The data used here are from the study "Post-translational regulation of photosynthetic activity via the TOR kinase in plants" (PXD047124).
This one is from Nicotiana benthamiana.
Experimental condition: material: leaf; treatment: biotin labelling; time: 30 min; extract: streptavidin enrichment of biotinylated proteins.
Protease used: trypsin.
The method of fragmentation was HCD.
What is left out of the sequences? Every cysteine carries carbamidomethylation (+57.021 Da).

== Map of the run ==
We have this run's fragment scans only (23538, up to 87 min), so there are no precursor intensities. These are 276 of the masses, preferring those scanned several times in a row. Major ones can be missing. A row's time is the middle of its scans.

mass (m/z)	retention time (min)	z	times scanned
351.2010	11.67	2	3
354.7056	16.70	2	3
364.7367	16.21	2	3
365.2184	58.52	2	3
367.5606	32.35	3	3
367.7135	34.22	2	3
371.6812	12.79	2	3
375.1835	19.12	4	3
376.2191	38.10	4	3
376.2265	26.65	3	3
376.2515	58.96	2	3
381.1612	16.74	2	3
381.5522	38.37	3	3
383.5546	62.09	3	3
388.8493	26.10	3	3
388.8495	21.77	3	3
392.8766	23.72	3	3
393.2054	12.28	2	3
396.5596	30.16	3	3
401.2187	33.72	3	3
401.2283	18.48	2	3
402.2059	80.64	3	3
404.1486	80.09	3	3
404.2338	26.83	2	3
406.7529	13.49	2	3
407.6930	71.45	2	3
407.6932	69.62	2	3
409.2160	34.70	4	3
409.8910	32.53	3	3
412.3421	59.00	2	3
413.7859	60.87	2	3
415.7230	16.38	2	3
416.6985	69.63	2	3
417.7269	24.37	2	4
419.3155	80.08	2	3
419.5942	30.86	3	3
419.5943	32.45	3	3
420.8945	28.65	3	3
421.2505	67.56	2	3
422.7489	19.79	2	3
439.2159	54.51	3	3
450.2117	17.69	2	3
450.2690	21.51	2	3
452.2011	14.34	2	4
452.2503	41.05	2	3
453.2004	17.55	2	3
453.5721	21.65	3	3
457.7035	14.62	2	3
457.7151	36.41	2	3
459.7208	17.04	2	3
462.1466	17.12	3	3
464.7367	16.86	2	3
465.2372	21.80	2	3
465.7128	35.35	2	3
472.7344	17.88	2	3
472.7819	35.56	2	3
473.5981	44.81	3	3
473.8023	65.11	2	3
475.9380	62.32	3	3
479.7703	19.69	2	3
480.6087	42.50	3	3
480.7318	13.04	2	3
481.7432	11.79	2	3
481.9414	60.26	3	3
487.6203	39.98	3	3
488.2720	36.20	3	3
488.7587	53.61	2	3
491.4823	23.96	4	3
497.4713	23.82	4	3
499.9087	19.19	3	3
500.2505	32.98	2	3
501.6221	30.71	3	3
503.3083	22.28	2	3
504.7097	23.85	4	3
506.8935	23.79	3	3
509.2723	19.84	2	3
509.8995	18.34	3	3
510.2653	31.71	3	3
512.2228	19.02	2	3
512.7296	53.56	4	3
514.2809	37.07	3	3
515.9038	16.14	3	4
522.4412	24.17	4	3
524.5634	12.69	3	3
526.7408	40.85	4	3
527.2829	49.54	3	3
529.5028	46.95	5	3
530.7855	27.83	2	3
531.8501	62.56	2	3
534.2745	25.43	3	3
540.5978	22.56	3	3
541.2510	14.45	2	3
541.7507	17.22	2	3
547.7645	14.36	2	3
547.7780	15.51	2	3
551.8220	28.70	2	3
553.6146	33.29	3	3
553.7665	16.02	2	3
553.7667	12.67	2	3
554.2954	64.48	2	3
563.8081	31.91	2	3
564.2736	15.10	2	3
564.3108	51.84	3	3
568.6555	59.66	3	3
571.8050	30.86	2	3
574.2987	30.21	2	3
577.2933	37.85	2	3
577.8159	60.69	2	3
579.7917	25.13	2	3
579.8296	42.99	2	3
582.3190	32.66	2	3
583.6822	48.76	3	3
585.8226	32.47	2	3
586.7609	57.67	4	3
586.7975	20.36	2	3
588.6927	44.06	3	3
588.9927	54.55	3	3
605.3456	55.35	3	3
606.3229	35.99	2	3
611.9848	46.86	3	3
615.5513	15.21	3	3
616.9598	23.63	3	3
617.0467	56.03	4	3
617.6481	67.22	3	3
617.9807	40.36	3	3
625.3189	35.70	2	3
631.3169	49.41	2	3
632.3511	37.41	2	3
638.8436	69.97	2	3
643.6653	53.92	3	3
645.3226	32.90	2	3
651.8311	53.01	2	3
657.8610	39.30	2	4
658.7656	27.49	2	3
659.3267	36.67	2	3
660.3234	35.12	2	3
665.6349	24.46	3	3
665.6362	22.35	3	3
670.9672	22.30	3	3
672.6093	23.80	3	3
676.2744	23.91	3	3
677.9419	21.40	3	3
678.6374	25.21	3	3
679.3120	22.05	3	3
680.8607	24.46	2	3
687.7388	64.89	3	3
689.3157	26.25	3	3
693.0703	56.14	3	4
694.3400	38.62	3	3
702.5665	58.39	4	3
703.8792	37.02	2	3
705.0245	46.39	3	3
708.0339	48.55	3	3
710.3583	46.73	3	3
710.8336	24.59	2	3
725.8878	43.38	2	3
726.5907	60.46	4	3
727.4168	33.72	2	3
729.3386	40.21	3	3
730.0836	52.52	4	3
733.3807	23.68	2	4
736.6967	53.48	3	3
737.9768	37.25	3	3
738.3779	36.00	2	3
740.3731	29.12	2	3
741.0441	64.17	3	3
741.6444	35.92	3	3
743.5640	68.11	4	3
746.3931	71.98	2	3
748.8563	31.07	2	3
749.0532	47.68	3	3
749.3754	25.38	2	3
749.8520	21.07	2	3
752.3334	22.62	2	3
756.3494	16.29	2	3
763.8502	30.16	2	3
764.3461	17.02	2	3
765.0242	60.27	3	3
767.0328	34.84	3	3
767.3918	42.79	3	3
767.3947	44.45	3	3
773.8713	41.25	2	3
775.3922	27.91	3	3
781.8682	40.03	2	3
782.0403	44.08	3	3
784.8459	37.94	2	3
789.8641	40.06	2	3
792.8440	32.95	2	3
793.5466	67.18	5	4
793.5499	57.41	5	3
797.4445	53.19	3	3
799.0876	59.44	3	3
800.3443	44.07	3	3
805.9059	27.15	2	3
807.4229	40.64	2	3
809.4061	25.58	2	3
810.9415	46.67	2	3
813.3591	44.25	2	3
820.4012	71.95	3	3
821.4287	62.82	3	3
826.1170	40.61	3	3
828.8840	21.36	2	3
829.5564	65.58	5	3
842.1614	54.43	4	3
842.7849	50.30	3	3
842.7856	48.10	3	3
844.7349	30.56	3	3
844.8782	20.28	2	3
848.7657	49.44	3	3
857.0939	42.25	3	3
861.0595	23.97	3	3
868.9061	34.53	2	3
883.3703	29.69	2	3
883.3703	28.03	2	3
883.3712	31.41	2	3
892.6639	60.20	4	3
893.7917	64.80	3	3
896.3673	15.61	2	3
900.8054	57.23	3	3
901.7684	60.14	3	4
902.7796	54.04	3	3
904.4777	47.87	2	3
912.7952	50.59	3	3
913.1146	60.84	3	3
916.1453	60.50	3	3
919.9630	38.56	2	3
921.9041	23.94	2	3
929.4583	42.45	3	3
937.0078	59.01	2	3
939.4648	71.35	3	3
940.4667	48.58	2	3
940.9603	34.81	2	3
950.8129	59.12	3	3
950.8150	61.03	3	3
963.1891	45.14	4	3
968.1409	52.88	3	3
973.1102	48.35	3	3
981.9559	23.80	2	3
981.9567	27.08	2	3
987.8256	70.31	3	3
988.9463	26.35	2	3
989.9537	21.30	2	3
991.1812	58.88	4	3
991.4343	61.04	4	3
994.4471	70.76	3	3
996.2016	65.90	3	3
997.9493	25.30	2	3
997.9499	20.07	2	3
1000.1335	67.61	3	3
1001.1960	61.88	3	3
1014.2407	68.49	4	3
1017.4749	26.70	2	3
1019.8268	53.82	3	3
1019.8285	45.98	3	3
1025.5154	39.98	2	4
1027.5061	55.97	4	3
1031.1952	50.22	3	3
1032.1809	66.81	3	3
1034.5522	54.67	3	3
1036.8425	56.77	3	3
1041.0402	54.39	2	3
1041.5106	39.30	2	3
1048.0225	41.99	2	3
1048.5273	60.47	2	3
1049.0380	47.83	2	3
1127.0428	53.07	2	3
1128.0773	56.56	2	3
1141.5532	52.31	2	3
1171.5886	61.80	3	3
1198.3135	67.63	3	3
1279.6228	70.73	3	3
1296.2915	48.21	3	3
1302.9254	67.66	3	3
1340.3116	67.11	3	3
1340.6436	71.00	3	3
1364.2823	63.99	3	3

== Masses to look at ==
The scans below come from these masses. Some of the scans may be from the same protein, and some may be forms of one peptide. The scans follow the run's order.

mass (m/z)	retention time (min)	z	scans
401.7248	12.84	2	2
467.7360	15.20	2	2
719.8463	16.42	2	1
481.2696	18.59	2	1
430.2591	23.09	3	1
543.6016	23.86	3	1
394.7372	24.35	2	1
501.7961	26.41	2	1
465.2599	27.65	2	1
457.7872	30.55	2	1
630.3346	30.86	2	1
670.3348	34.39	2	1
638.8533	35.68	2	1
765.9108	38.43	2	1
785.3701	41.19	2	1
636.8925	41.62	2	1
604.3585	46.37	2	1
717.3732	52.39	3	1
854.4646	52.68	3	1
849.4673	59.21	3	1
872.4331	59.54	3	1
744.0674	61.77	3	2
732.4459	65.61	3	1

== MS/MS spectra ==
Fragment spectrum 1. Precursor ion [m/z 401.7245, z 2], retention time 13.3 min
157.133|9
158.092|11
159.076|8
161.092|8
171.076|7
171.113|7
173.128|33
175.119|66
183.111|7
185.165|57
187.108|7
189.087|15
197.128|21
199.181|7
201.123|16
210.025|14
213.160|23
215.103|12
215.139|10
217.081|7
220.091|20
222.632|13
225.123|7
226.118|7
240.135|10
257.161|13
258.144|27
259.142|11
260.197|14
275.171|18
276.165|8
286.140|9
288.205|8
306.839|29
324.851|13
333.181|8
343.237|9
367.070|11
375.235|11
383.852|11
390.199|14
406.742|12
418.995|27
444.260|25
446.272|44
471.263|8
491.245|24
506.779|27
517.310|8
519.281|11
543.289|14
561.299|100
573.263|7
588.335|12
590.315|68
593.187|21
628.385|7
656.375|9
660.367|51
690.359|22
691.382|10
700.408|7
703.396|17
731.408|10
Sequence: AAVDAVTR
ID confidence: confident
Protein: 2,4-dienoyl-CoA reductase [(3E)-enoyl-CoA-producing] (LOC104219422, A0A1U7VTZ2, Nicotiana sylvestris)
Fragment ions:
* 158.092 = y1-NH3
* 175.119 = y1
* 259.142 = y2-NH3
* 276.165 = y2
* 286.140 = internal AVD
* 375.235 = y3
* 446.272 = y4
* 543.289 = y5-H2O
* 561.299 = y5
* 660.367 = y6
* 731.408 = y7

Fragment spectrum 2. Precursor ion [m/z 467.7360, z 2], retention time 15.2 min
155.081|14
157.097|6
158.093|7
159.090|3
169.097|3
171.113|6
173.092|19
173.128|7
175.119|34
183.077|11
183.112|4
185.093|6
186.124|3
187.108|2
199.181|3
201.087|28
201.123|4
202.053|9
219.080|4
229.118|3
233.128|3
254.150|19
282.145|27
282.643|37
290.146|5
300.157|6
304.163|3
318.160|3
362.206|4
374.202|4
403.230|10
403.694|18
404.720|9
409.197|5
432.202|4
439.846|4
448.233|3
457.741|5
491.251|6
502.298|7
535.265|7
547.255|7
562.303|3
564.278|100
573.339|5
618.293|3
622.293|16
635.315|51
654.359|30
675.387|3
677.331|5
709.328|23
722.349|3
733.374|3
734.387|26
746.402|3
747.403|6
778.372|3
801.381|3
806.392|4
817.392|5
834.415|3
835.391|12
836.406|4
Sequence: EAVAPYER
ID confidence: confident
Protein: monodehydroascorbate reductase (NADH) (LOC107779915, A0A1S3YUT4, Nicotiana tabacum)
Fragment ions:
* 158.093 = y1-NH3
* 169.097 = internal AP
* 171.113 = internal AV
* 173.092 = a2
* 175.119 = y1
* 183.077 = b2-H2O
* 201.087 = b2
* 282.145 = b3-H2O
* 282.643 = y4^2
* 300.157 = b3
* 304.163 = y2
* 318.160 = y5^2
* 547.255 = y4-NH3
* 564.278 = y4
* 618.293 = y5-NH3
* 635.315 = y5
* 734.387 = y6

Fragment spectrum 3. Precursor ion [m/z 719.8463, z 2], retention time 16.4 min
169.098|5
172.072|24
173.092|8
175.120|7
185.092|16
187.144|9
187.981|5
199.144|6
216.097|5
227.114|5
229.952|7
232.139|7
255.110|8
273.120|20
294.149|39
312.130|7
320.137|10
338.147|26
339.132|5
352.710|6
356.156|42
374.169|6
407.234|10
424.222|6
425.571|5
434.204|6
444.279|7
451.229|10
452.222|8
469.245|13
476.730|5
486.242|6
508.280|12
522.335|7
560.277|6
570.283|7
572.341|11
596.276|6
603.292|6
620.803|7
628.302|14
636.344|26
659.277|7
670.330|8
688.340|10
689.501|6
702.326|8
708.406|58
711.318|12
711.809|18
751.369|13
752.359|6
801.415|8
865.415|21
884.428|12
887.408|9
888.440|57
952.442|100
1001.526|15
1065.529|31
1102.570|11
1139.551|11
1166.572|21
Sequence: GNTTISNDGATIM[+15.9949]K
ID confidence: confident
Protein: T-complex protein 1 subunit eta (LOC104236456, A0A1U7XG93, Nicotiana sylvestris)
Fragment ions:
* 172.072 = b2
* 173.092 = internal AT
* 216.097 = internal NT
* 255.110 = b3-H2O
* 273.120 = b3
* 294.149 = y2
* 356.156 = b4-H2O
* 374.169 = b4
* 407.234 = y3
* 469.245 = b5-H2O
* 476.730 = y9^2
* 508.280 = y4
* 572.341 = y6-CH4SO
* 636.344 = y6
* 751.369 = y7
* 801.415 = y8-CH4SO
* 865.415 = y8
* 888.440 = y9-CH4SO
* 952.442 = y9
* 1001.526 = y10-CH4SO
* 1065.529 = y10
* 1166.572 = y11

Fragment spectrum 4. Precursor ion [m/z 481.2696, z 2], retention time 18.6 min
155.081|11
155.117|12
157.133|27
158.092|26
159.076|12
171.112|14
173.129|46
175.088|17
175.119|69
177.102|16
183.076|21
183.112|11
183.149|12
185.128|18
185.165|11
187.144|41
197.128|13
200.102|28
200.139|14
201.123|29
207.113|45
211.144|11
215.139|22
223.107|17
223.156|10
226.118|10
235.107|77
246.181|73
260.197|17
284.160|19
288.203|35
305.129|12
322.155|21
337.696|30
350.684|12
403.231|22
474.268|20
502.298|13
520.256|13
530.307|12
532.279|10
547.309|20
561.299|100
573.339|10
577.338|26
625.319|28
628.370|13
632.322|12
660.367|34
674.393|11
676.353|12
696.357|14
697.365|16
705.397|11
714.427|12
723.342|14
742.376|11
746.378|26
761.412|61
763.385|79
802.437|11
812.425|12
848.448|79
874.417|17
Sequence: ISTVSGELR
ID confidence: confident
Protein: Uncharacterized protein LOC104240752 isoform X1 (LOC104240752, A0A1U7Y570, Nicotiana sylvestris)
Fragment ions:
* 158.092 = y1-NH3
* 173.129 = a2
* 175.119 = y1
* 183.112 = b2-H2O
* 201.123 = b2
* 284.160 = b3-H2O
* 288.203 = y2
* 474.268 = y4
* 561.299 = y5
* 660.367 = y6
* 761.412 = y7
* 848.448 = y8

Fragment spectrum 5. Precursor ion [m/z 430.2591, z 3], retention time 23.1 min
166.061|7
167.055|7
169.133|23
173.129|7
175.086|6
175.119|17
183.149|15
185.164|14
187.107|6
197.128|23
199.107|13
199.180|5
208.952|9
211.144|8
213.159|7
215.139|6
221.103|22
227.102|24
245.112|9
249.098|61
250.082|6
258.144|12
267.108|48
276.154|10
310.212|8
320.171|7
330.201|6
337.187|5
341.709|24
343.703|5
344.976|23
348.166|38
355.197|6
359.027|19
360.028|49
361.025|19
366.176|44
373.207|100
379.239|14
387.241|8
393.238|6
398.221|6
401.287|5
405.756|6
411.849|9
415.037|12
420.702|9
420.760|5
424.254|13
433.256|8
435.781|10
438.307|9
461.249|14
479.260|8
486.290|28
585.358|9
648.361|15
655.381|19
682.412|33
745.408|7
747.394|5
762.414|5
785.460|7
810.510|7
Sequence: EHVIKPVIPEK
ID confidence: confident
Protein: S-adenosylmethionine synthase (LOC104223225, A0A1U7W6T8, Nicotiana sylvestris)
Fragment ions:
* 169.133 = internal PV-CO
* 183.149 = internal IP-CO
* 185.164 = internal VI-CO
* 187.107 = y3^2
* 197.128 = internal PV
* 199.107 = internal PE-CO
* 211.144 = internal IP
* 213.159 = internal VI
* 227.102 = internal PE
* 249.098 = b2-H2O
* 258.144 = y2-H2O
* 267.108 = b2
* 276.154 = y2
* 310.212 = internal PVI
* 341.709 = y6^2
* 343.703 = b6-H2O^2
* 348.166 = b3-H2O
* 355.197 = y3-H2O
* 366.176 = b3
* 373.207 = y3
* 387.241 = y10^3
* 393.238 = b7-H2O^2
* 405.756 = y7^2
* 424.254 = precursor-H2O^3
* 438.307 = internal VIKP
* 461.249 = b4-H2O
* 479.260 = b4
* 486.290 = y4
* 585.358 = y5
* 682.412 = y6
* 785.460 = b7-H2O
* 810.510 = y7

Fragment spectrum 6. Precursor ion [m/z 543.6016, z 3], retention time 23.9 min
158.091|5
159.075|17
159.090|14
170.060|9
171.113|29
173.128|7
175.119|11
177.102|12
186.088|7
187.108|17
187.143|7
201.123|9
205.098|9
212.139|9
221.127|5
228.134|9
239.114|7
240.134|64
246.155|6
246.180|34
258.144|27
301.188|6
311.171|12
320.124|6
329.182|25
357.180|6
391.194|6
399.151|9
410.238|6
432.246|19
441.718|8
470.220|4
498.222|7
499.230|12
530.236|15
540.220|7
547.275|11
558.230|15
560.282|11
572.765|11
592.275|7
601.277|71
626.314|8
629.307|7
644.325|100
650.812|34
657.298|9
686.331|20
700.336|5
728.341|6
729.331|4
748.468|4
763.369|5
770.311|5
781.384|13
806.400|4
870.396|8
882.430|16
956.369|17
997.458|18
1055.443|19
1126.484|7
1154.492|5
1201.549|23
Sequence: GTVAVGFDTHPN[+0.9840]GEVK
ID confidence: confident
Protein: monodehydroascorbate reductase (NADH) (LOC107779915, A0A1S3YUT4, Nicotiana tabacum)
Fragment ions:
* 159.075 = b2
* 171.113 = internal VA
* 173.128 = internal TV-CO
* 177.102 = internal GF-CO
* 201.123 = internal TV
* 205.098 = internal GF
* 228.134 = internal AVG
* 239.114 = internal TH
* 240.134 = b3-H2O
* 246.180 = y2
* 258.144 = b3
* 301.188 = a4
* 311.171 = b4-H2O
* 320.124 = internal GFD
* 329.182 = b4
* 391.194 = y7^2
* 399.151 = internal PN[+0.9840]GE
* 410.238 = b5-H2O
* 432.246 = y4
* 441.718 = y8^2
* 498.222 = internal PN[+0.9840]GEV
* 499.230 = y9^2
* 547.275 = y5
* 572.765 = y10^2
* 592.275 = y11-H2O^2
* 601.277 = y11^2
* 626.314 = y6-H2O
* 644.325 = y6
* 650.812 = y12^2
* 686.331 = y13^2
* 763.369 = y7-H2O
* 781.384 = y7
* 882.430 = y8
* 997.458 = y9
* 1201.549 = y11

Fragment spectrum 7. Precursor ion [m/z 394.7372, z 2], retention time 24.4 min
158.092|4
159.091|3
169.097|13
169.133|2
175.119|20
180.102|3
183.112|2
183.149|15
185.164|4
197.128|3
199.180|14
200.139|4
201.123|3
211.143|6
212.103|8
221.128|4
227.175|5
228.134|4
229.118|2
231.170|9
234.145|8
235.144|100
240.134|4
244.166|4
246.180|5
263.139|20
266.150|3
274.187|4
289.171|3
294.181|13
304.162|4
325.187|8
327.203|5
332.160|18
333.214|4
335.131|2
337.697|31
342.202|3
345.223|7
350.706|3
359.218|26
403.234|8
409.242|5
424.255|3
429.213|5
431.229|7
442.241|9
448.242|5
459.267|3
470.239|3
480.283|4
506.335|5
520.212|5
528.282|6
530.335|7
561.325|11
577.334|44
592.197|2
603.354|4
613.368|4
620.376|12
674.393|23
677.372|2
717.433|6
Sequence: APNLVFK
ID confidence: tentative
Protein: dynamin GTPase (LOC104223654, A0A1U7W067, Nicotiana sylvestris), if the peptide is right
Fragment ions:
* 169.097 = b2
* 294.181 = y2
* 350.706 = y6-NH3^2
* 359.218 = y6^2
* 506.335 = y4
* 603.354 = y5-NH3
* 620.376 = y5
* 717.433 = y6

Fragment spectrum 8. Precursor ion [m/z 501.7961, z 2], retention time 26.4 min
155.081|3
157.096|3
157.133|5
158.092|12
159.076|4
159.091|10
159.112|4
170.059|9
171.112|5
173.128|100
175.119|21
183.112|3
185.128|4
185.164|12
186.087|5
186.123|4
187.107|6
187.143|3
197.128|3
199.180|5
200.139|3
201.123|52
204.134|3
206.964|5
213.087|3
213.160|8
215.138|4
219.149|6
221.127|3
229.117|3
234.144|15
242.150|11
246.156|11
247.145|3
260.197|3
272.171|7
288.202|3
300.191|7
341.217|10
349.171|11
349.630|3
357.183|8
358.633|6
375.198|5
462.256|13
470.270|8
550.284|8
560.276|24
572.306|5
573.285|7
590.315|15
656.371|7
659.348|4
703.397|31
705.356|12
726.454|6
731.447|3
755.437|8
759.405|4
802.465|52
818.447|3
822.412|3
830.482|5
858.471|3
Sequence: SIVLQIDSK
ID confidence: confident
Protein: dynamin GTPase (LOC104223654, A0A1U7W067, Nicotiana sylvestris)
Fragment ions:
* 173.128 = a2
* 183.112 = b2-H2O
* 185.164 = internal IV-CO
* 201.123 = b2
* 213.160 = internal IV
* 229.117 = internal ID
* 234.144 = y2
* 242.150 = internal LQ
* 300.191 = b3
* 341.217 = internal VLQ
* 349.171 = y3
* 462.256 = y4
* 572.306 = y5-H2O
* 573.285 = y5-NH3
* 590.315 = y5
* 703.397 = y6
* 802.465 = y7

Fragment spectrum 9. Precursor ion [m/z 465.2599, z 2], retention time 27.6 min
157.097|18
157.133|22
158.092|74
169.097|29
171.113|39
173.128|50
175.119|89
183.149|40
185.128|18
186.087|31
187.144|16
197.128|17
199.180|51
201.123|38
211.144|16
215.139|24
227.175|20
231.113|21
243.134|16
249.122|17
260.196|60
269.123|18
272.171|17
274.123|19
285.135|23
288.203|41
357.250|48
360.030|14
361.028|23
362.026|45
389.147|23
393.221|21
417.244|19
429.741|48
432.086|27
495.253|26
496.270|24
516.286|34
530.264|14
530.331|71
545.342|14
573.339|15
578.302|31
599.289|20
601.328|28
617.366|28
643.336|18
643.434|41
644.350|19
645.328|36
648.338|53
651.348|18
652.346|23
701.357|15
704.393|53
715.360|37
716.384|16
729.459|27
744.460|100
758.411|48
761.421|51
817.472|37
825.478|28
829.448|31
Sequence: APICIDLK
ID confidence: fairly confident
Protein: dynamin GTPase (LOC104223654, A0A1U7W067, Nicotiana sylvestris)
Fragment ions:
* 169.097 = b2
* 260.196 = y2
* 429.741 = y7^2
* 648.338 = y5
* 761.421 = y6

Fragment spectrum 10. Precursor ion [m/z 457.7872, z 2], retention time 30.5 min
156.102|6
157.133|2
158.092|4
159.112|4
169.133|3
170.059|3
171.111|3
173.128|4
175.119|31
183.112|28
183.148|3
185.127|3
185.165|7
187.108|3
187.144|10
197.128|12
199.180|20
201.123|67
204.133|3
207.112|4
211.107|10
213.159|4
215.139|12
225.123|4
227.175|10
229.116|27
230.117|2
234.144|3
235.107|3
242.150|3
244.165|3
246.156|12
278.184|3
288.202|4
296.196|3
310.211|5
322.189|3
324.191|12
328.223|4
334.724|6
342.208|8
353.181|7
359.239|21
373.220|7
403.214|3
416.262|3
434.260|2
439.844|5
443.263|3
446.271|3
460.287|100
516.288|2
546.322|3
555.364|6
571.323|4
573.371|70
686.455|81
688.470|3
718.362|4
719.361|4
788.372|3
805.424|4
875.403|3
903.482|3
Sequence: EVLLTLAR
ID confidence: confident
Protein: Sulfate transporter 4.1, chloroplastic-like (LOC104227828, A0A1U7WMG2, Nicotiana sylvestris)
Fragment ions:
* 157.133 = internal LA-CO
* 158.092 = y1-NH3
* 175.119 = y1
* 185.127 = internal LA
* 185.165 = internal VL-CO
* 187.144 = internal LT-CO
* 197.128 = internal LT-H2O
* 199.180 = internal LL-CO
* 201.123 = a2
* 211.107 = b2-H2O
* 213.159 = internal VL
* 215.139 = internal LT
* 227.175 = internal LL
* 229.116 = b2
* 230.117 = b2 M+1
* 246.156 = y2
* 278.184 = y5-H2O^2
* 310.211 = internal LLT-H2O
* 324.191 = b3-H2O
* 328.223 = internal LLT
* 334.724 = y6-H2O^2
* 359.239 = y3
* 443.263 = y4-NH3
* 460.287 = y4
* 555.364 = y5-H2O
* 573.371 = y5
* 686.455 = y6

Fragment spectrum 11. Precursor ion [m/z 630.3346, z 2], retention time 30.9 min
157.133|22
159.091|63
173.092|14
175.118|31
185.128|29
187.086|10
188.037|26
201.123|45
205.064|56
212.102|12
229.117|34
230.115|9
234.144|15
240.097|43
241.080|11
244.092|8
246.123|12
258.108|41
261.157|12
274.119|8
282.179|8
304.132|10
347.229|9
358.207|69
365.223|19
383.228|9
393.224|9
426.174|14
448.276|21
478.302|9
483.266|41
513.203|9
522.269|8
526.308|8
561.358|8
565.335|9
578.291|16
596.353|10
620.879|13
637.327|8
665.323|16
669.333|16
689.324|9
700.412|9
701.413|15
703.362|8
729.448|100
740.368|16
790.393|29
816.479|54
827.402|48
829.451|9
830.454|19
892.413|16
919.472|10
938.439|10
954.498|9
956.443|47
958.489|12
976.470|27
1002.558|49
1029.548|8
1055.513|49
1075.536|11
Sequence: EQWSPALTISK
ID confidence: confident
Protein: Ubiquitin-conjugating enzyme E2-17 kDa (LOC104236692, A0A1U7XR82, Nicotiana sylvestris)
Fragment ions:
* 159.091 = Imm-W
* 230.115 = a2
* 234.144 = y2
* 240.097 = b2-H2O
* 241.080 = b2-NH3
* 258.108 = b2
* 282.179 = internal PAL
* 347.229 = y3
* 383.228 = internal PALT
* 426.174 = b3-H2O
* 448.276 = y4
* 513.203 = b4-H2O
* 561.358 = y5
* 729.448 = y7
* 816.479 = y8
* 1002.558 = y9
Likely co-fragmented peptide: TAENFANFTGEQGYPGGK (3+), giving b2 173.092, y3 261.157, y4 358.207, y6 578.291, y9 892.413

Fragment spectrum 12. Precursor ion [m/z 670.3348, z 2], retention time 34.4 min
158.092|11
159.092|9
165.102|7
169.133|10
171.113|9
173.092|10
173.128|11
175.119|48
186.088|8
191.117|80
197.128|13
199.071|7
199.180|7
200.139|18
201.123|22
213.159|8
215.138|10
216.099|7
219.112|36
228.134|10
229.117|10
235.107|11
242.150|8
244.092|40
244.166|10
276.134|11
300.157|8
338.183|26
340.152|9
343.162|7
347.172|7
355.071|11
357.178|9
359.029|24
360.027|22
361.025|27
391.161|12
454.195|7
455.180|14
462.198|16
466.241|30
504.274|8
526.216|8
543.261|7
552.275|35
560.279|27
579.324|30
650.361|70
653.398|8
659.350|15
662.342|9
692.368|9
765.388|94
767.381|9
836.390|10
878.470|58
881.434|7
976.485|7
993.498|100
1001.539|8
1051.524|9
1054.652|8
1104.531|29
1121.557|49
Sequence: AFQDLDALQYR
ID confidence: confident
Protein: Probable xyloglucan endotransglucosylase/hydrolase protein (XTH, P93349, Nicotiana tabacum)
Fragment ions:
* 158.092 = y1-NH3
* 175.119 = y1
* 191.117 = a2
* 201.123 = internal DL-CO
* 216.099 = internal QD-CO
* 219.112 = b2
* 229.117 = internal DL
* 242.150 = internal LQ
* 244.092 = internal QD
* 276.134 = internal FQ
* 300.157 = internal LDA
* 338.183 = y2
* 347.172 = b3
* 357.178 = internal QDL
* 391.161 = internal FQD
* 462.198 = b4
* 466.241 = y3
* 552.275 = y9-H2O^2
* 579.324 = y4
* 650.361 = y5
* 765.388 = y6
* 878.470 = y7
* 993.498 = y8
* 1104.531 = y9-NH3
* 1121.557 = y9

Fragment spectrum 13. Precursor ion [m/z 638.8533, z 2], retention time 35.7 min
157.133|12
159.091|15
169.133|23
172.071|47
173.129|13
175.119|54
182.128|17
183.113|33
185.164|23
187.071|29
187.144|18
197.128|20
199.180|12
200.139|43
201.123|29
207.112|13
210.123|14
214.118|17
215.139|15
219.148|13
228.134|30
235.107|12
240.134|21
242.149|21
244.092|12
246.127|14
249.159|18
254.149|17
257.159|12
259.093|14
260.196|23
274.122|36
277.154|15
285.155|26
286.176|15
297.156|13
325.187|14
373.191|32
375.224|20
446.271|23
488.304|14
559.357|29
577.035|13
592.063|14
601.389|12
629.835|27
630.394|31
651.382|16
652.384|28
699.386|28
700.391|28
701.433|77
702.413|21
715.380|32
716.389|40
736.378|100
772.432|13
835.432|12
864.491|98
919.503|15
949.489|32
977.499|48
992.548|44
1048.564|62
Sequence: GNLQYAALSALR
ID confidence: confident
Protein: Uncharacterized protein LOC104210246 (LOC104210246, A0A1U7V587, Nicotiana sylvestris)
Fragment ions:
* 172.071 = b2
* 175.119 = y1
* 257.159 = a3
* 285.155 = b3
* 446.271 = y4
* 559.357 = y5
* 630.394 = y6
* 701.433 = y7
* 864.491 = y8
* 992.548 = y9

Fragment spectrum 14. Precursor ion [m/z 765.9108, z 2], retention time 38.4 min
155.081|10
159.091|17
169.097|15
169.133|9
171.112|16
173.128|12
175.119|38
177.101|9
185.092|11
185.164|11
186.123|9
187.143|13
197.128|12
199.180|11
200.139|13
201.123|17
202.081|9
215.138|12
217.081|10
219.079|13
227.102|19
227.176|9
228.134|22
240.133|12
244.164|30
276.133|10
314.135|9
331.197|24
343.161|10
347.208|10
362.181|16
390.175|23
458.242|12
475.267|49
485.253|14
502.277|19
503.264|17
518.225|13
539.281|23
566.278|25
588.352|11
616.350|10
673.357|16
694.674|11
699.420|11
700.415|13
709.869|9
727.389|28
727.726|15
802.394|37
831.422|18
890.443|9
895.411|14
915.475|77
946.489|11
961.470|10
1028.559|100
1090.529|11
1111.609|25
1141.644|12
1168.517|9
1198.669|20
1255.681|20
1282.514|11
Sequence: AGFGGIILEDQVSPK
ID confidence: confident
Protein: Petal death protein isoform X1 (LOC104233702, A0A1U7XER0, Nicotiana sylvestris)
Fragment ions:
* 228.134 = internal GGI
* 244.164 = y2
* 276.133 = b3
* 331.197 = y3
* 343.161 = internal DQV
* 362.181 = a5
* 390.175 = b5
* 458.242 = y8^2
* 475.267 = a6
* 485.253 = b6-H2O
* 503.264 = b6
* 588.352 = a7
* 616.350 = b7
* 673.357 = y6
* 802.394 = y7
* 915.475 = y8
* 1028.559 = y9
* 1141.644 = y10
* 1198.669 = y11
* 1255.681 = y12

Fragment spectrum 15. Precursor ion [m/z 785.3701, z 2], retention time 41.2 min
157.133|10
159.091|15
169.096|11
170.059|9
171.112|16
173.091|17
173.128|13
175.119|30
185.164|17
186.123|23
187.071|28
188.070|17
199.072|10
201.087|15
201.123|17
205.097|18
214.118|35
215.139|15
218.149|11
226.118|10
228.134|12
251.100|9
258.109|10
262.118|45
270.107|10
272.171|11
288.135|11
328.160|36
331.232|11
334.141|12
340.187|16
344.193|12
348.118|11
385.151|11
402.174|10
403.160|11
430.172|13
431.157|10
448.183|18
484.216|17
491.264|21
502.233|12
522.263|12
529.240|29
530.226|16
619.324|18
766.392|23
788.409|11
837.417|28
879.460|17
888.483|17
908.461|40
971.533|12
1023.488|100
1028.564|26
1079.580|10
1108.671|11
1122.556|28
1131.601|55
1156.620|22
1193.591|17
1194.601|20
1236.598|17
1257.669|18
Sequence: EGFNVDAAFQCIAK
ID confidence: confident
Protein: Ras-related protein Rab7-like (LOC104246417, A0A1U7YBM9, Nicotiana sylvestris)
Fragment ions:
* 187.071 = b2
* 201.123 = y2-NH3
* 218.149 = y2
* 258.109 = internal DAA
* 331.232 = y3
* 334.141 = b3
* 430.172 = b4-H2O
* 431.157 = b4-NH3
* 448.183 = b4
* 491.264 = y4
* 529.240 = b5-H2O
* 530.226 = b5-NH3
* 619.324 = y5
* 766.392 = y6
* 837.417 = y7
* 908.461 = y8
* 1023.488 = y9
* 1122.556 = y10
* 1236.598 = y11

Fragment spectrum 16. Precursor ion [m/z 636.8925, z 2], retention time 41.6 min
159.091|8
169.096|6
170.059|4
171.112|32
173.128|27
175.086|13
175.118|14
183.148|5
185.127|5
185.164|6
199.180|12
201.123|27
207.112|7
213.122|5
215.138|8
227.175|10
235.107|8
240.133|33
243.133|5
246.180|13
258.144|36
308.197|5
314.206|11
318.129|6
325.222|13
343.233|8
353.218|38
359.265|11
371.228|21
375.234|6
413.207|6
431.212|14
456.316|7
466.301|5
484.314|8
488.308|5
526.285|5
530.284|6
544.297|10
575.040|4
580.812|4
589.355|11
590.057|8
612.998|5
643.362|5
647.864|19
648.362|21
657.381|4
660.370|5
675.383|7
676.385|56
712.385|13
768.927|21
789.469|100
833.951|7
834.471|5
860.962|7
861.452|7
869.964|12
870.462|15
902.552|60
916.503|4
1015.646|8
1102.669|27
Sequence: GISLILSTEIVK
ID confidence: confident
Protein: monodehydroascorbate reductase (NADH) (LOC107779915, A0A1S3YUT4, Nicotiana tabacum)
Fragment ions:
* 171.112 = b2
* 173.128 = internal IS-CO
* 199.180 = internal LI-CO
* 201.123 = internal IS
* 215.138 = internal EI-CO
* 227.175 = internal LI
* 240.133 = b3-H2O
* 243.133 = internal EI
* 246.180 = y2
* 258.144 = b3
* 314.206 = internal ISL
* 318.129 = internal STE
* 343.233 = a4
* 353.218 = b4-H2O
* 359.265 = y3
* 371.228 = b4
* 431.212 = internal LSTE
* 456.316 = a5
* 466.301 = b5-H2O
* 484.314 = b5
* 488.308 = y4
* 589.355 = y5
* 676.385 = y6
* 789.469 = y7
* 902.552 = y8
* 1015.646 = y9
* 1102.669 = y10

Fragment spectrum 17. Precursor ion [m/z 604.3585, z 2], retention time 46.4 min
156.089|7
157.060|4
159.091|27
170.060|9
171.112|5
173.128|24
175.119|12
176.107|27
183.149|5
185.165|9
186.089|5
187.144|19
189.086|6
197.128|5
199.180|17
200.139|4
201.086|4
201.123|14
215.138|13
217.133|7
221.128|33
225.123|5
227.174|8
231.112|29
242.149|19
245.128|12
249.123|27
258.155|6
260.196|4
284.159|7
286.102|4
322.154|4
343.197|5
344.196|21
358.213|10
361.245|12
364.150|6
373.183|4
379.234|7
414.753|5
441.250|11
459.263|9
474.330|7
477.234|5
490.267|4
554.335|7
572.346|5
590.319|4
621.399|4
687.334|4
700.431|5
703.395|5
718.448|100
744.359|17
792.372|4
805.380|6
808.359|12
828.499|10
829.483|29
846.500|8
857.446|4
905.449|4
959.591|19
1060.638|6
Sequence: unidentified

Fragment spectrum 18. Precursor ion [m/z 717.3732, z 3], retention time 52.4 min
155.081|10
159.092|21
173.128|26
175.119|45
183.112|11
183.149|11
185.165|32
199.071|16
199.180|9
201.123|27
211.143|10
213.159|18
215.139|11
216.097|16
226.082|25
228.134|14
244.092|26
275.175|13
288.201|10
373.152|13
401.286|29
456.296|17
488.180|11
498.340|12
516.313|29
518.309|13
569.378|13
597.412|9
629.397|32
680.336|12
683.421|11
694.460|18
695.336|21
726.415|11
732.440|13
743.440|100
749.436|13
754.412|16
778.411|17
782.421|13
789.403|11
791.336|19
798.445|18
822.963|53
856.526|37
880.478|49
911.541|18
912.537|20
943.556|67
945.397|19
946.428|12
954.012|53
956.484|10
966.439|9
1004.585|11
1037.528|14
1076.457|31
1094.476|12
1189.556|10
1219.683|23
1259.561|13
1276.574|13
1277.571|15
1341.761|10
Sequence: ENFDFRPGMISINLDLLR
ID confidence: confident
Protein: S-adenosylmethionine synthase (LOC104223225, A0A1U7W6T8, Nicotiana sylvestris)
Fragment ions:
* 155.081 = internal PG
* 173.128 = internal IS-CO
* 175.119 = y1
* 183.112 = internal IS-H2O
* 201.123 = internal IS
* 216.097 = a2
* 226.082 = b2-H2O
* 228.134 = internal IN
* 244.092 = b2
* 288.201 = y2
* 373.152 = b3-H2O
* 401.286 = y3
* 488.180 = b4-H2O
* 516.313 = y4
* 629.397 = y5
* 695.336 = b12-H2O^2
* 726.415 = y6-NH3
* 743.440 = y6
* 749.436 = y13^2
* 822.963 = y14^2
* 856.526 = y7
* 880.478 = y15^2
* 943.556 = y8
* 954.012 = y16^2
* 1076.457 = b9-H2O
* 1094.476 = b9
* 1276.574 = b11-H2O
* 1277.571 = b11-NH3
* 1341.761 = y12

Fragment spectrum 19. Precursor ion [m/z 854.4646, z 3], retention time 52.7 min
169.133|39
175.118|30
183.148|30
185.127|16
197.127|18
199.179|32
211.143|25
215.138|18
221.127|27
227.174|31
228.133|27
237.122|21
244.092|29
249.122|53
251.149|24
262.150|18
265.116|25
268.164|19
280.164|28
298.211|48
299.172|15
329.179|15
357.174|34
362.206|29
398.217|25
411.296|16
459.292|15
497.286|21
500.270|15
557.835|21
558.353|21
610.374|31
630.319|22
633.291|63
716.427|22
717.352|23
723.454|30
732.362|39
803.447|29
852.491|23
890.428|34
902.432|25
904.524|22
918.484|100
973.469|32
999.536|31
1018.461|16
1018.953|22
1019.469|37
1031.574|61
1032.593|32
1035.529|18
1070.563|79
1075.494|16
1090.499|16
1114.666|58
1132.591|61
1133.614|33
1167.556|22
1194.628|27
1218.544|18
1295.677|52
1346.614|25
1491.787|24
Sequence: IHFVILEM[+15.9949]APVTYIDSSAVQALK
ID confidence: confident
Protein: Sulfate transporter 4.1, chloroplastic-like (LOC104227828, A0A1U7WMG2, Nicotiana sylvestris)
Fragment ions:
* 251.149 = b2
* 268.164 = internal APV
* 299.172 = internal AVQ
* 398.217 = b3
* 459.292 = y4
* 497.286 = b4
* 500.270 = b8^2
* 558.353 = y5
* 610.374 = b5
* 716.427 = y7
* 723.454 = b6
* 803.447 = y8
* 852.491 = b7
* 918.484 = y9
* 999.536 = b8
* 1031.574 = y10
* 1070.563 = b9
* 1194.628 = y11
* 1295.677 = y12
* 1491.787 = y14

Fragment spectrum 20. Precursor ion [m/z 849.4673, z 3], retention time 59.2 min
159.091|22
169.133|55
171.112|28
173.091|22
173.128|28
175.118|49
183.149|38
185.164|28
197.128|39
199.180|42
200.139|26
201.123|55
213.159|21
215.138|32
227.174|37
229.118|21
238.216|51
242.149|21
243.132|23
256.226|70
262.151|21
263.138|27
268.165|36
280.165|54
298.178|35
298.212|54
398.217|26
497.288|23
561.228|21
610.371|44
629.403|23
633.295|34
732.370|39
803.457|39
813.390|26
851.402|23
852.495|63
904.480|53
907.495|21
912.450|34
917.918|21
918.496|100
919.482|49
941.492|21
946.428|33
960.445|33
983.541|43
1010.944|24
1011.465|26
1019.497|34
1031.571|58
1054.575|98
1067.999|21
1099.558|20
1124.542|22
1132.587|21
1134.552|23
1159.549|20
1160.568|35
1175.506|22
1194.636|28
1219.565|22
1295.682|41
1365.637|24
Sequence: IHFVILEMAPVTYIDSSAVQALK as its M+1 isotope
ID confidence: confident
Protein: Sulfate transporter 4.1, chloroplastic-like (LOC104227828, A0A1U7WMG2, Nicotiana sylvestris)
Fragment ions:
* 268.165 = internal APV
* 280.165 = internal PVT-H2O
* 298.178 = internal PVT
* 398.217 = b3
* 497.288 = b4
* 610.371 = b5
* 629.403 = y6
* 803.457 = y8
* 852.495 = b7
* 918.496 = y9
* 983.541 = b8
* 1031.571 = y10
* 1054.575 = b9
* 1099.558 = b20-NH3^2
* 1194.636 = y11
* 1295.682 = y12

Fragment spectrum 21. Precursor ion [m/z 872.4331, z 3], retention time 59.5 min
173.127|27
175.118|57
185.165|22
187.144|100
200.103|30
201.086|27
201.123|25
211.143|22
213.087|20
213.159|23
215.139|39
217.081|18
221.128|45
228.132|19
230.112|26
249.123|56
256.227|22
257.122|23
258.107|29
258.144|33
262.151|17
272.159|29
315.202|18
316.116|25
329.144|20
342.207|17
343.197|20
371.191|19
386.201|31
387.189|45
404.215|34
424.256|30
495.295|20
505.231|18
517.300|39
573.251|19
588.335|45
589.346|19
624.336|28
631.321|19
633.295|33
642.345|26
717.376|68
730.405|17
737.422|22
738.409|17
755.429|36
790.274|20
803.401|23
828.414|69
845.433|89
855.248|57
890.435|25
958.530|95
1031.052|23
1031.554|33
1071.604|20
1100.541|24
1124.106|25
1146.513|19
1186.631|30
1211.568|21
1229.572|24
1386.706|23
Sequence: TIGAVAEISEEEAEDLLQEAIQEK
ID confidence: confident
Protein: Uncharacterized protein LOC104240752 isoform X1 (LOC104240752, A0A1U7Y570, Nicotiana sylvestris)
Fragment ions:
* 173.127 = internal IS-CO
* 187.144 = a2
* 201.086 = internal AE
* 201.123 = internal IS
* 215.139 = b2
* 217.081 = internal SE
* 228.132 = internal GAV
* 230.112 = internal QE-CO
* 258.107 = internal QE
* 258.144 = y2-H2O
* 272.159 = b3
* 315.202 = a4
* 316.116 = internal AED
* 329.144 = internal QEA
* 343.197 = b4
* 371.191 = internal LQE
* 386.201 = y3-H2O
* 387.189 = y3-NH3
* 404.215 = y3
* 424.256 = b5-H2O
* 495.295 = b6-H2O
* 517.300 = y4
* 588.335 = y5
* 624.336 = b7-H2O
* 642.345 = b7
* 717.376 = y6
* 737.422 = b8-H2O
* 755.429 = b8
* 828.414 = y7-NH3
* 845.433 = y7
* 958.530 = y8
* 1071.604 = y9
* 1100.541 = b11
* 1186.631 = y10
* 1211.568 = b12-H2O
* 1229.572 = b12
* 1386.706 = y12

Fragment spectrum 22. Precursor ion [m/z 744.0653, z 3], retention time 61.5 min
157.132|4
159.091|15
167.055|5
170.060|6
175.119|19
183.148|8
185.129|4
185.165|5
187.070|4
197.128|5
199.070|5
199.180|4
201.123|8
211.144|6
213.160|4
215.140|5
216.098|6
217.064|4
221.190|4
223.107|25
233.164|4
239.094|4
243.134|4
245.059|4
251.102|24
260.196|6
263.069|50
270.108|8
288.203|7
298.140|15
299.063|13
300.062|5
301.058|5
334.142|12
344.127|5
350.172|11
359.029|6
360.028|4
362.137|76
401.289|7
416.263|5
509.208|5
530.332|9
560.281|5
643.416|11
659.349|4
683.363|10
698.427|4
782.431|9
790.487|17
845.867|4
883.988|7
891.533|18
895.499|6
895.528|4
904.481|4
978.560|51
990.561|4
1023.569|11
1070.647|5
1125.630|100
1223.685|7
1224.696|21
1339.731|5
Sequence: SYVLTALEESIQLVNSAVHR as its M+1 isotope
ID confidence: fairly confident
Protein: Uncharacterized protein LOC104240752 isoform X1 (LOC104240752, A0A1U7Y570, Nicotiana sylvestris)
Fragment ions:
* 175.119 = y1
* 223.107 = a2
* 251.102 = b2
* 350.172 = b3
* 683.363 = y6
* 782.431 = y7
* 883.988 = y16^2
* 895.499 = y8
* 1023.569 = y9
* 1223.685 = y11
* 1224.696 = y11 M+1

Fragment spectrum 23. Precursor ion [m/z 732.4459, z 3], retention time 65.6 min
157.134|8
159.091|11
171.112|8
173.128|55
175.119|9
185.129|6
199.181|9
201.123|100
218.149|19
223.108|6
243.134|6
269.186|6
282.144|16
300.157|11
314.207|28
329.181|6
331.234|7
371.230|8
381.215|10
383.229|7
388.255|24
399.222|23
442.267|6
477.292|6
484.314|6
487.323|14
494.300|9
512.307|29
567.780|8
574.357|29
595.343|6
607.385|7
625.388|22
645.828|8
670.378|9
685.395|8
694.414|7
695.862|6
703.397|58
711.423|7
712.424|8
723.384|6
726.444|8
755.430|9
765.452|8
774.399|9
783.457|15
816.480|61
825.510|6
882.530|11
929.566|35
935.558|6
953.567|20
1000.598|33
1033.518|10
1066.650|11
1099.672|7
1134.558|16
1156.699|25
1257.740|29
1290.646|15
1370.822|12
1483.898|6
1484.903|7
Sequence: SLIPTTVLITGVAILESVGIAK
ID confidence: confident
Protein: Sulfate transporter 4.1, chloroplastic-like (LOC104227828, A0A1U7WMG2, Nicotiana sylvestris)
Fragment ions:
* 157.134 = internal AI-CO
* 171.112 = internal VA
* 173.128 = a2
* 185.129 = internal AI
* 201.123 = b2
* 218.149 = y2
* 243.134 = internal LE
* 282.144 = internal PTT-H2O
* 300.157 = internal PTT
* 314.207 = b3
* 329.181 = internal TGVA
* 331.234 = y3
* 371.230 = y4-NH3
* 388.255 = y4
* 399.222 = internal PTTV
* 484.314 = a5
* 487.323 = y5
* 494.300 = b5-H2O
* 512.307 = b5
* 574.357 = y6
* 595.343 = b6-H2O
* 625.388 = internal PTTVLI
* 694.414 = b7-H2O
* 703.397 = y7
* 712.424 = b7
* 726.444 = precursor-H2O^3
* 816.480 = y8
* 825.510 = b8
* 929.566 = y9
* 1000.598 = y10
* 1099.672 = y11
* 1156.699 = y12
* 1257.740 = y13
* 1370.822 = y14
* 1483.898 = y15
* 1484.903 = y15 M+1

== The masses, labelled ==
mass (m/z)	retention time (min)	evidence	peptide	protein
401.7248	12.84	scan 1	AAVDAVTR	2,4-dienoyl-CoA reductase [(3E)-enoyl-CoA-producing] (A0A1U7VTZ2)
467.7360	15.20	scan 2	EAVAPYER	monodehydroascorbate reductase (NADH) (A0A1S3YUT4)
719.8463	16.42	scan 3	GNTTISNDGATIM[+15.9949]K	T-complex protein 1 subunit eta (A0A1U7XG93)
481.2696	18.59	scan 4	ISTVSGELR	Uncharacterized protein LOC104240752 isoform X1 (A0A1U7Y570)
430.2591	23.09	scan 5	EHVIKPVIPEK	S-adenosylmethionine synthase (A0A1U7W6T8)
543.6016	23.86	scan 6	GTVAVGFDTHPN[+0.9840]GEVK	monodehydroascorbate reductase (NADH) (A0A1S3YUT4)
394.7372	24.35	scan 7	APNLVFK (uncertain)	dynamin GTPase (A0A1U7W067), if the peptide is right
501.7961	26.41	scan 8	SIVLQIDSK	dynamin GTPase (A0A1U7W067)
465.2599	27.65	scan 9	APICIDLK	dynamin GTPase (A0A1U7W067)
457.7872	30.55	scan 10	EVLLTLAR	Sulfate transporter 4.1, chloroplastic-like (A0A1U7WMG2)
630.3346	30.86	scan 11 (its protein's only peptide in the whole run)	EQWSPALTISK	Ubiquitin-conjugating enzyme E2-17 kDa (A0A1U7XR82) (rests on one peptide)
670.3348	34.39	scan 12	AFQDLDALQYR	XTH
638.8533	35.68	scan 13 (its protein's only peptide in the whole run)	GNLQYAALSALR	Uncharacterized protein LOC104210246 (A0A1U7V587) (rests on one peptide)
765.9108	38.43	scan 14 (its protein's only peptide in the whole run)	AGFGGIILEDQVSPK	Petal death protein isoform X1 (A0A1U7XER0) (rests on one peptide)
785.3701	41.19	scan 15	EGFNVDAAFQCIAK	Ras-related protein Rab7-like (A0A1U7YBM9)
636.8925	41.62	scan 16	GISLILSTEIVK	monodehydroascorbate reductase (NADH) (A0A1S3YUT4)
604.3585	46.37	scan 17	no label	-
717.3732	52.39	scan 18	ENFDFRPGMISINLDLLR	S-adenosylmethionine synthase (A0A1U7W6T8)
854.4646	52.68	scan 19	IHFVILEM[+15.9949]APVTYIDSSAVQALK	Sulfate transporter 4.1, chloroplastic-like (A0A1U7WMG2)
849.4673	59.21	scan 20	IHFVILEMAPVTYIDSSAVQALK as its M+1 isotope	Sulfate transporter 4.1, chloroplastic-like (A0A1U7WMG2)
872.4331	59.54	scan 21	TIGAVAEISEEEAEDLLQEAIQEK	Uncharacterized protein LOC104240752 isoform X1 (A0A1U7Y570)
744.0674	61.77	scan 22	SYVLTALEESIQLVNSAVHR as its M+1 isotope	Uncharacterized protein LOC104240752 isoform X1 (A0A1U7Y570)
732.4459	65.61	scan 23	SLIPTTVLITGVAILESVGIAK	Sulfate transporter 4.1, chloroplastic-like (A0A1U7WMG2)

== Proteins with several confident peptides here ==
- Scans 2, 6 and 16: 3 peptides of monodehydroascorbate reductase (NADH) (LOC107779915, A0A1S3YUT4, Nicotiana tabacum). These scans cover residues 40-47, 86-97 and 225-240 of its 434 residues.
- Scans 4, 21 and 22: 3 peptides of Uncharacterized protein LOC104240752 isoform X1 (LOC104240752, A0A1U7Y570, Nicotiana sylvestris). These scans cover residues 420-443, 807-826 and 861-869 of its 942 residues.
- Scans 5 and 18: 2 peptides of S-adenosylmethionine synthase (LOC104223225, A0A1U7W6T8, Nicotiana sylvestris). These scans cover residues 212-222 and 339-356 of its 393 residues.
- Scans 8 and 9: 2 peptides of dynamin GTPase (LOC104223654, A0A1U7W067, Nicotiana sylvestris). These scans cover residues 73-80 and 89-97 of its 916 residues. Scan 7 may belong here too.
- Scans 10, 19, 20 and 23: 3 peptides of Sulfate transporter 4.1, chloroplastic-like (LOC104227828, A0A1U7WMG2, Nicotiana sylvestris). These scans cover residues 336-357, 573-595 and 616-623 of its 712 residues.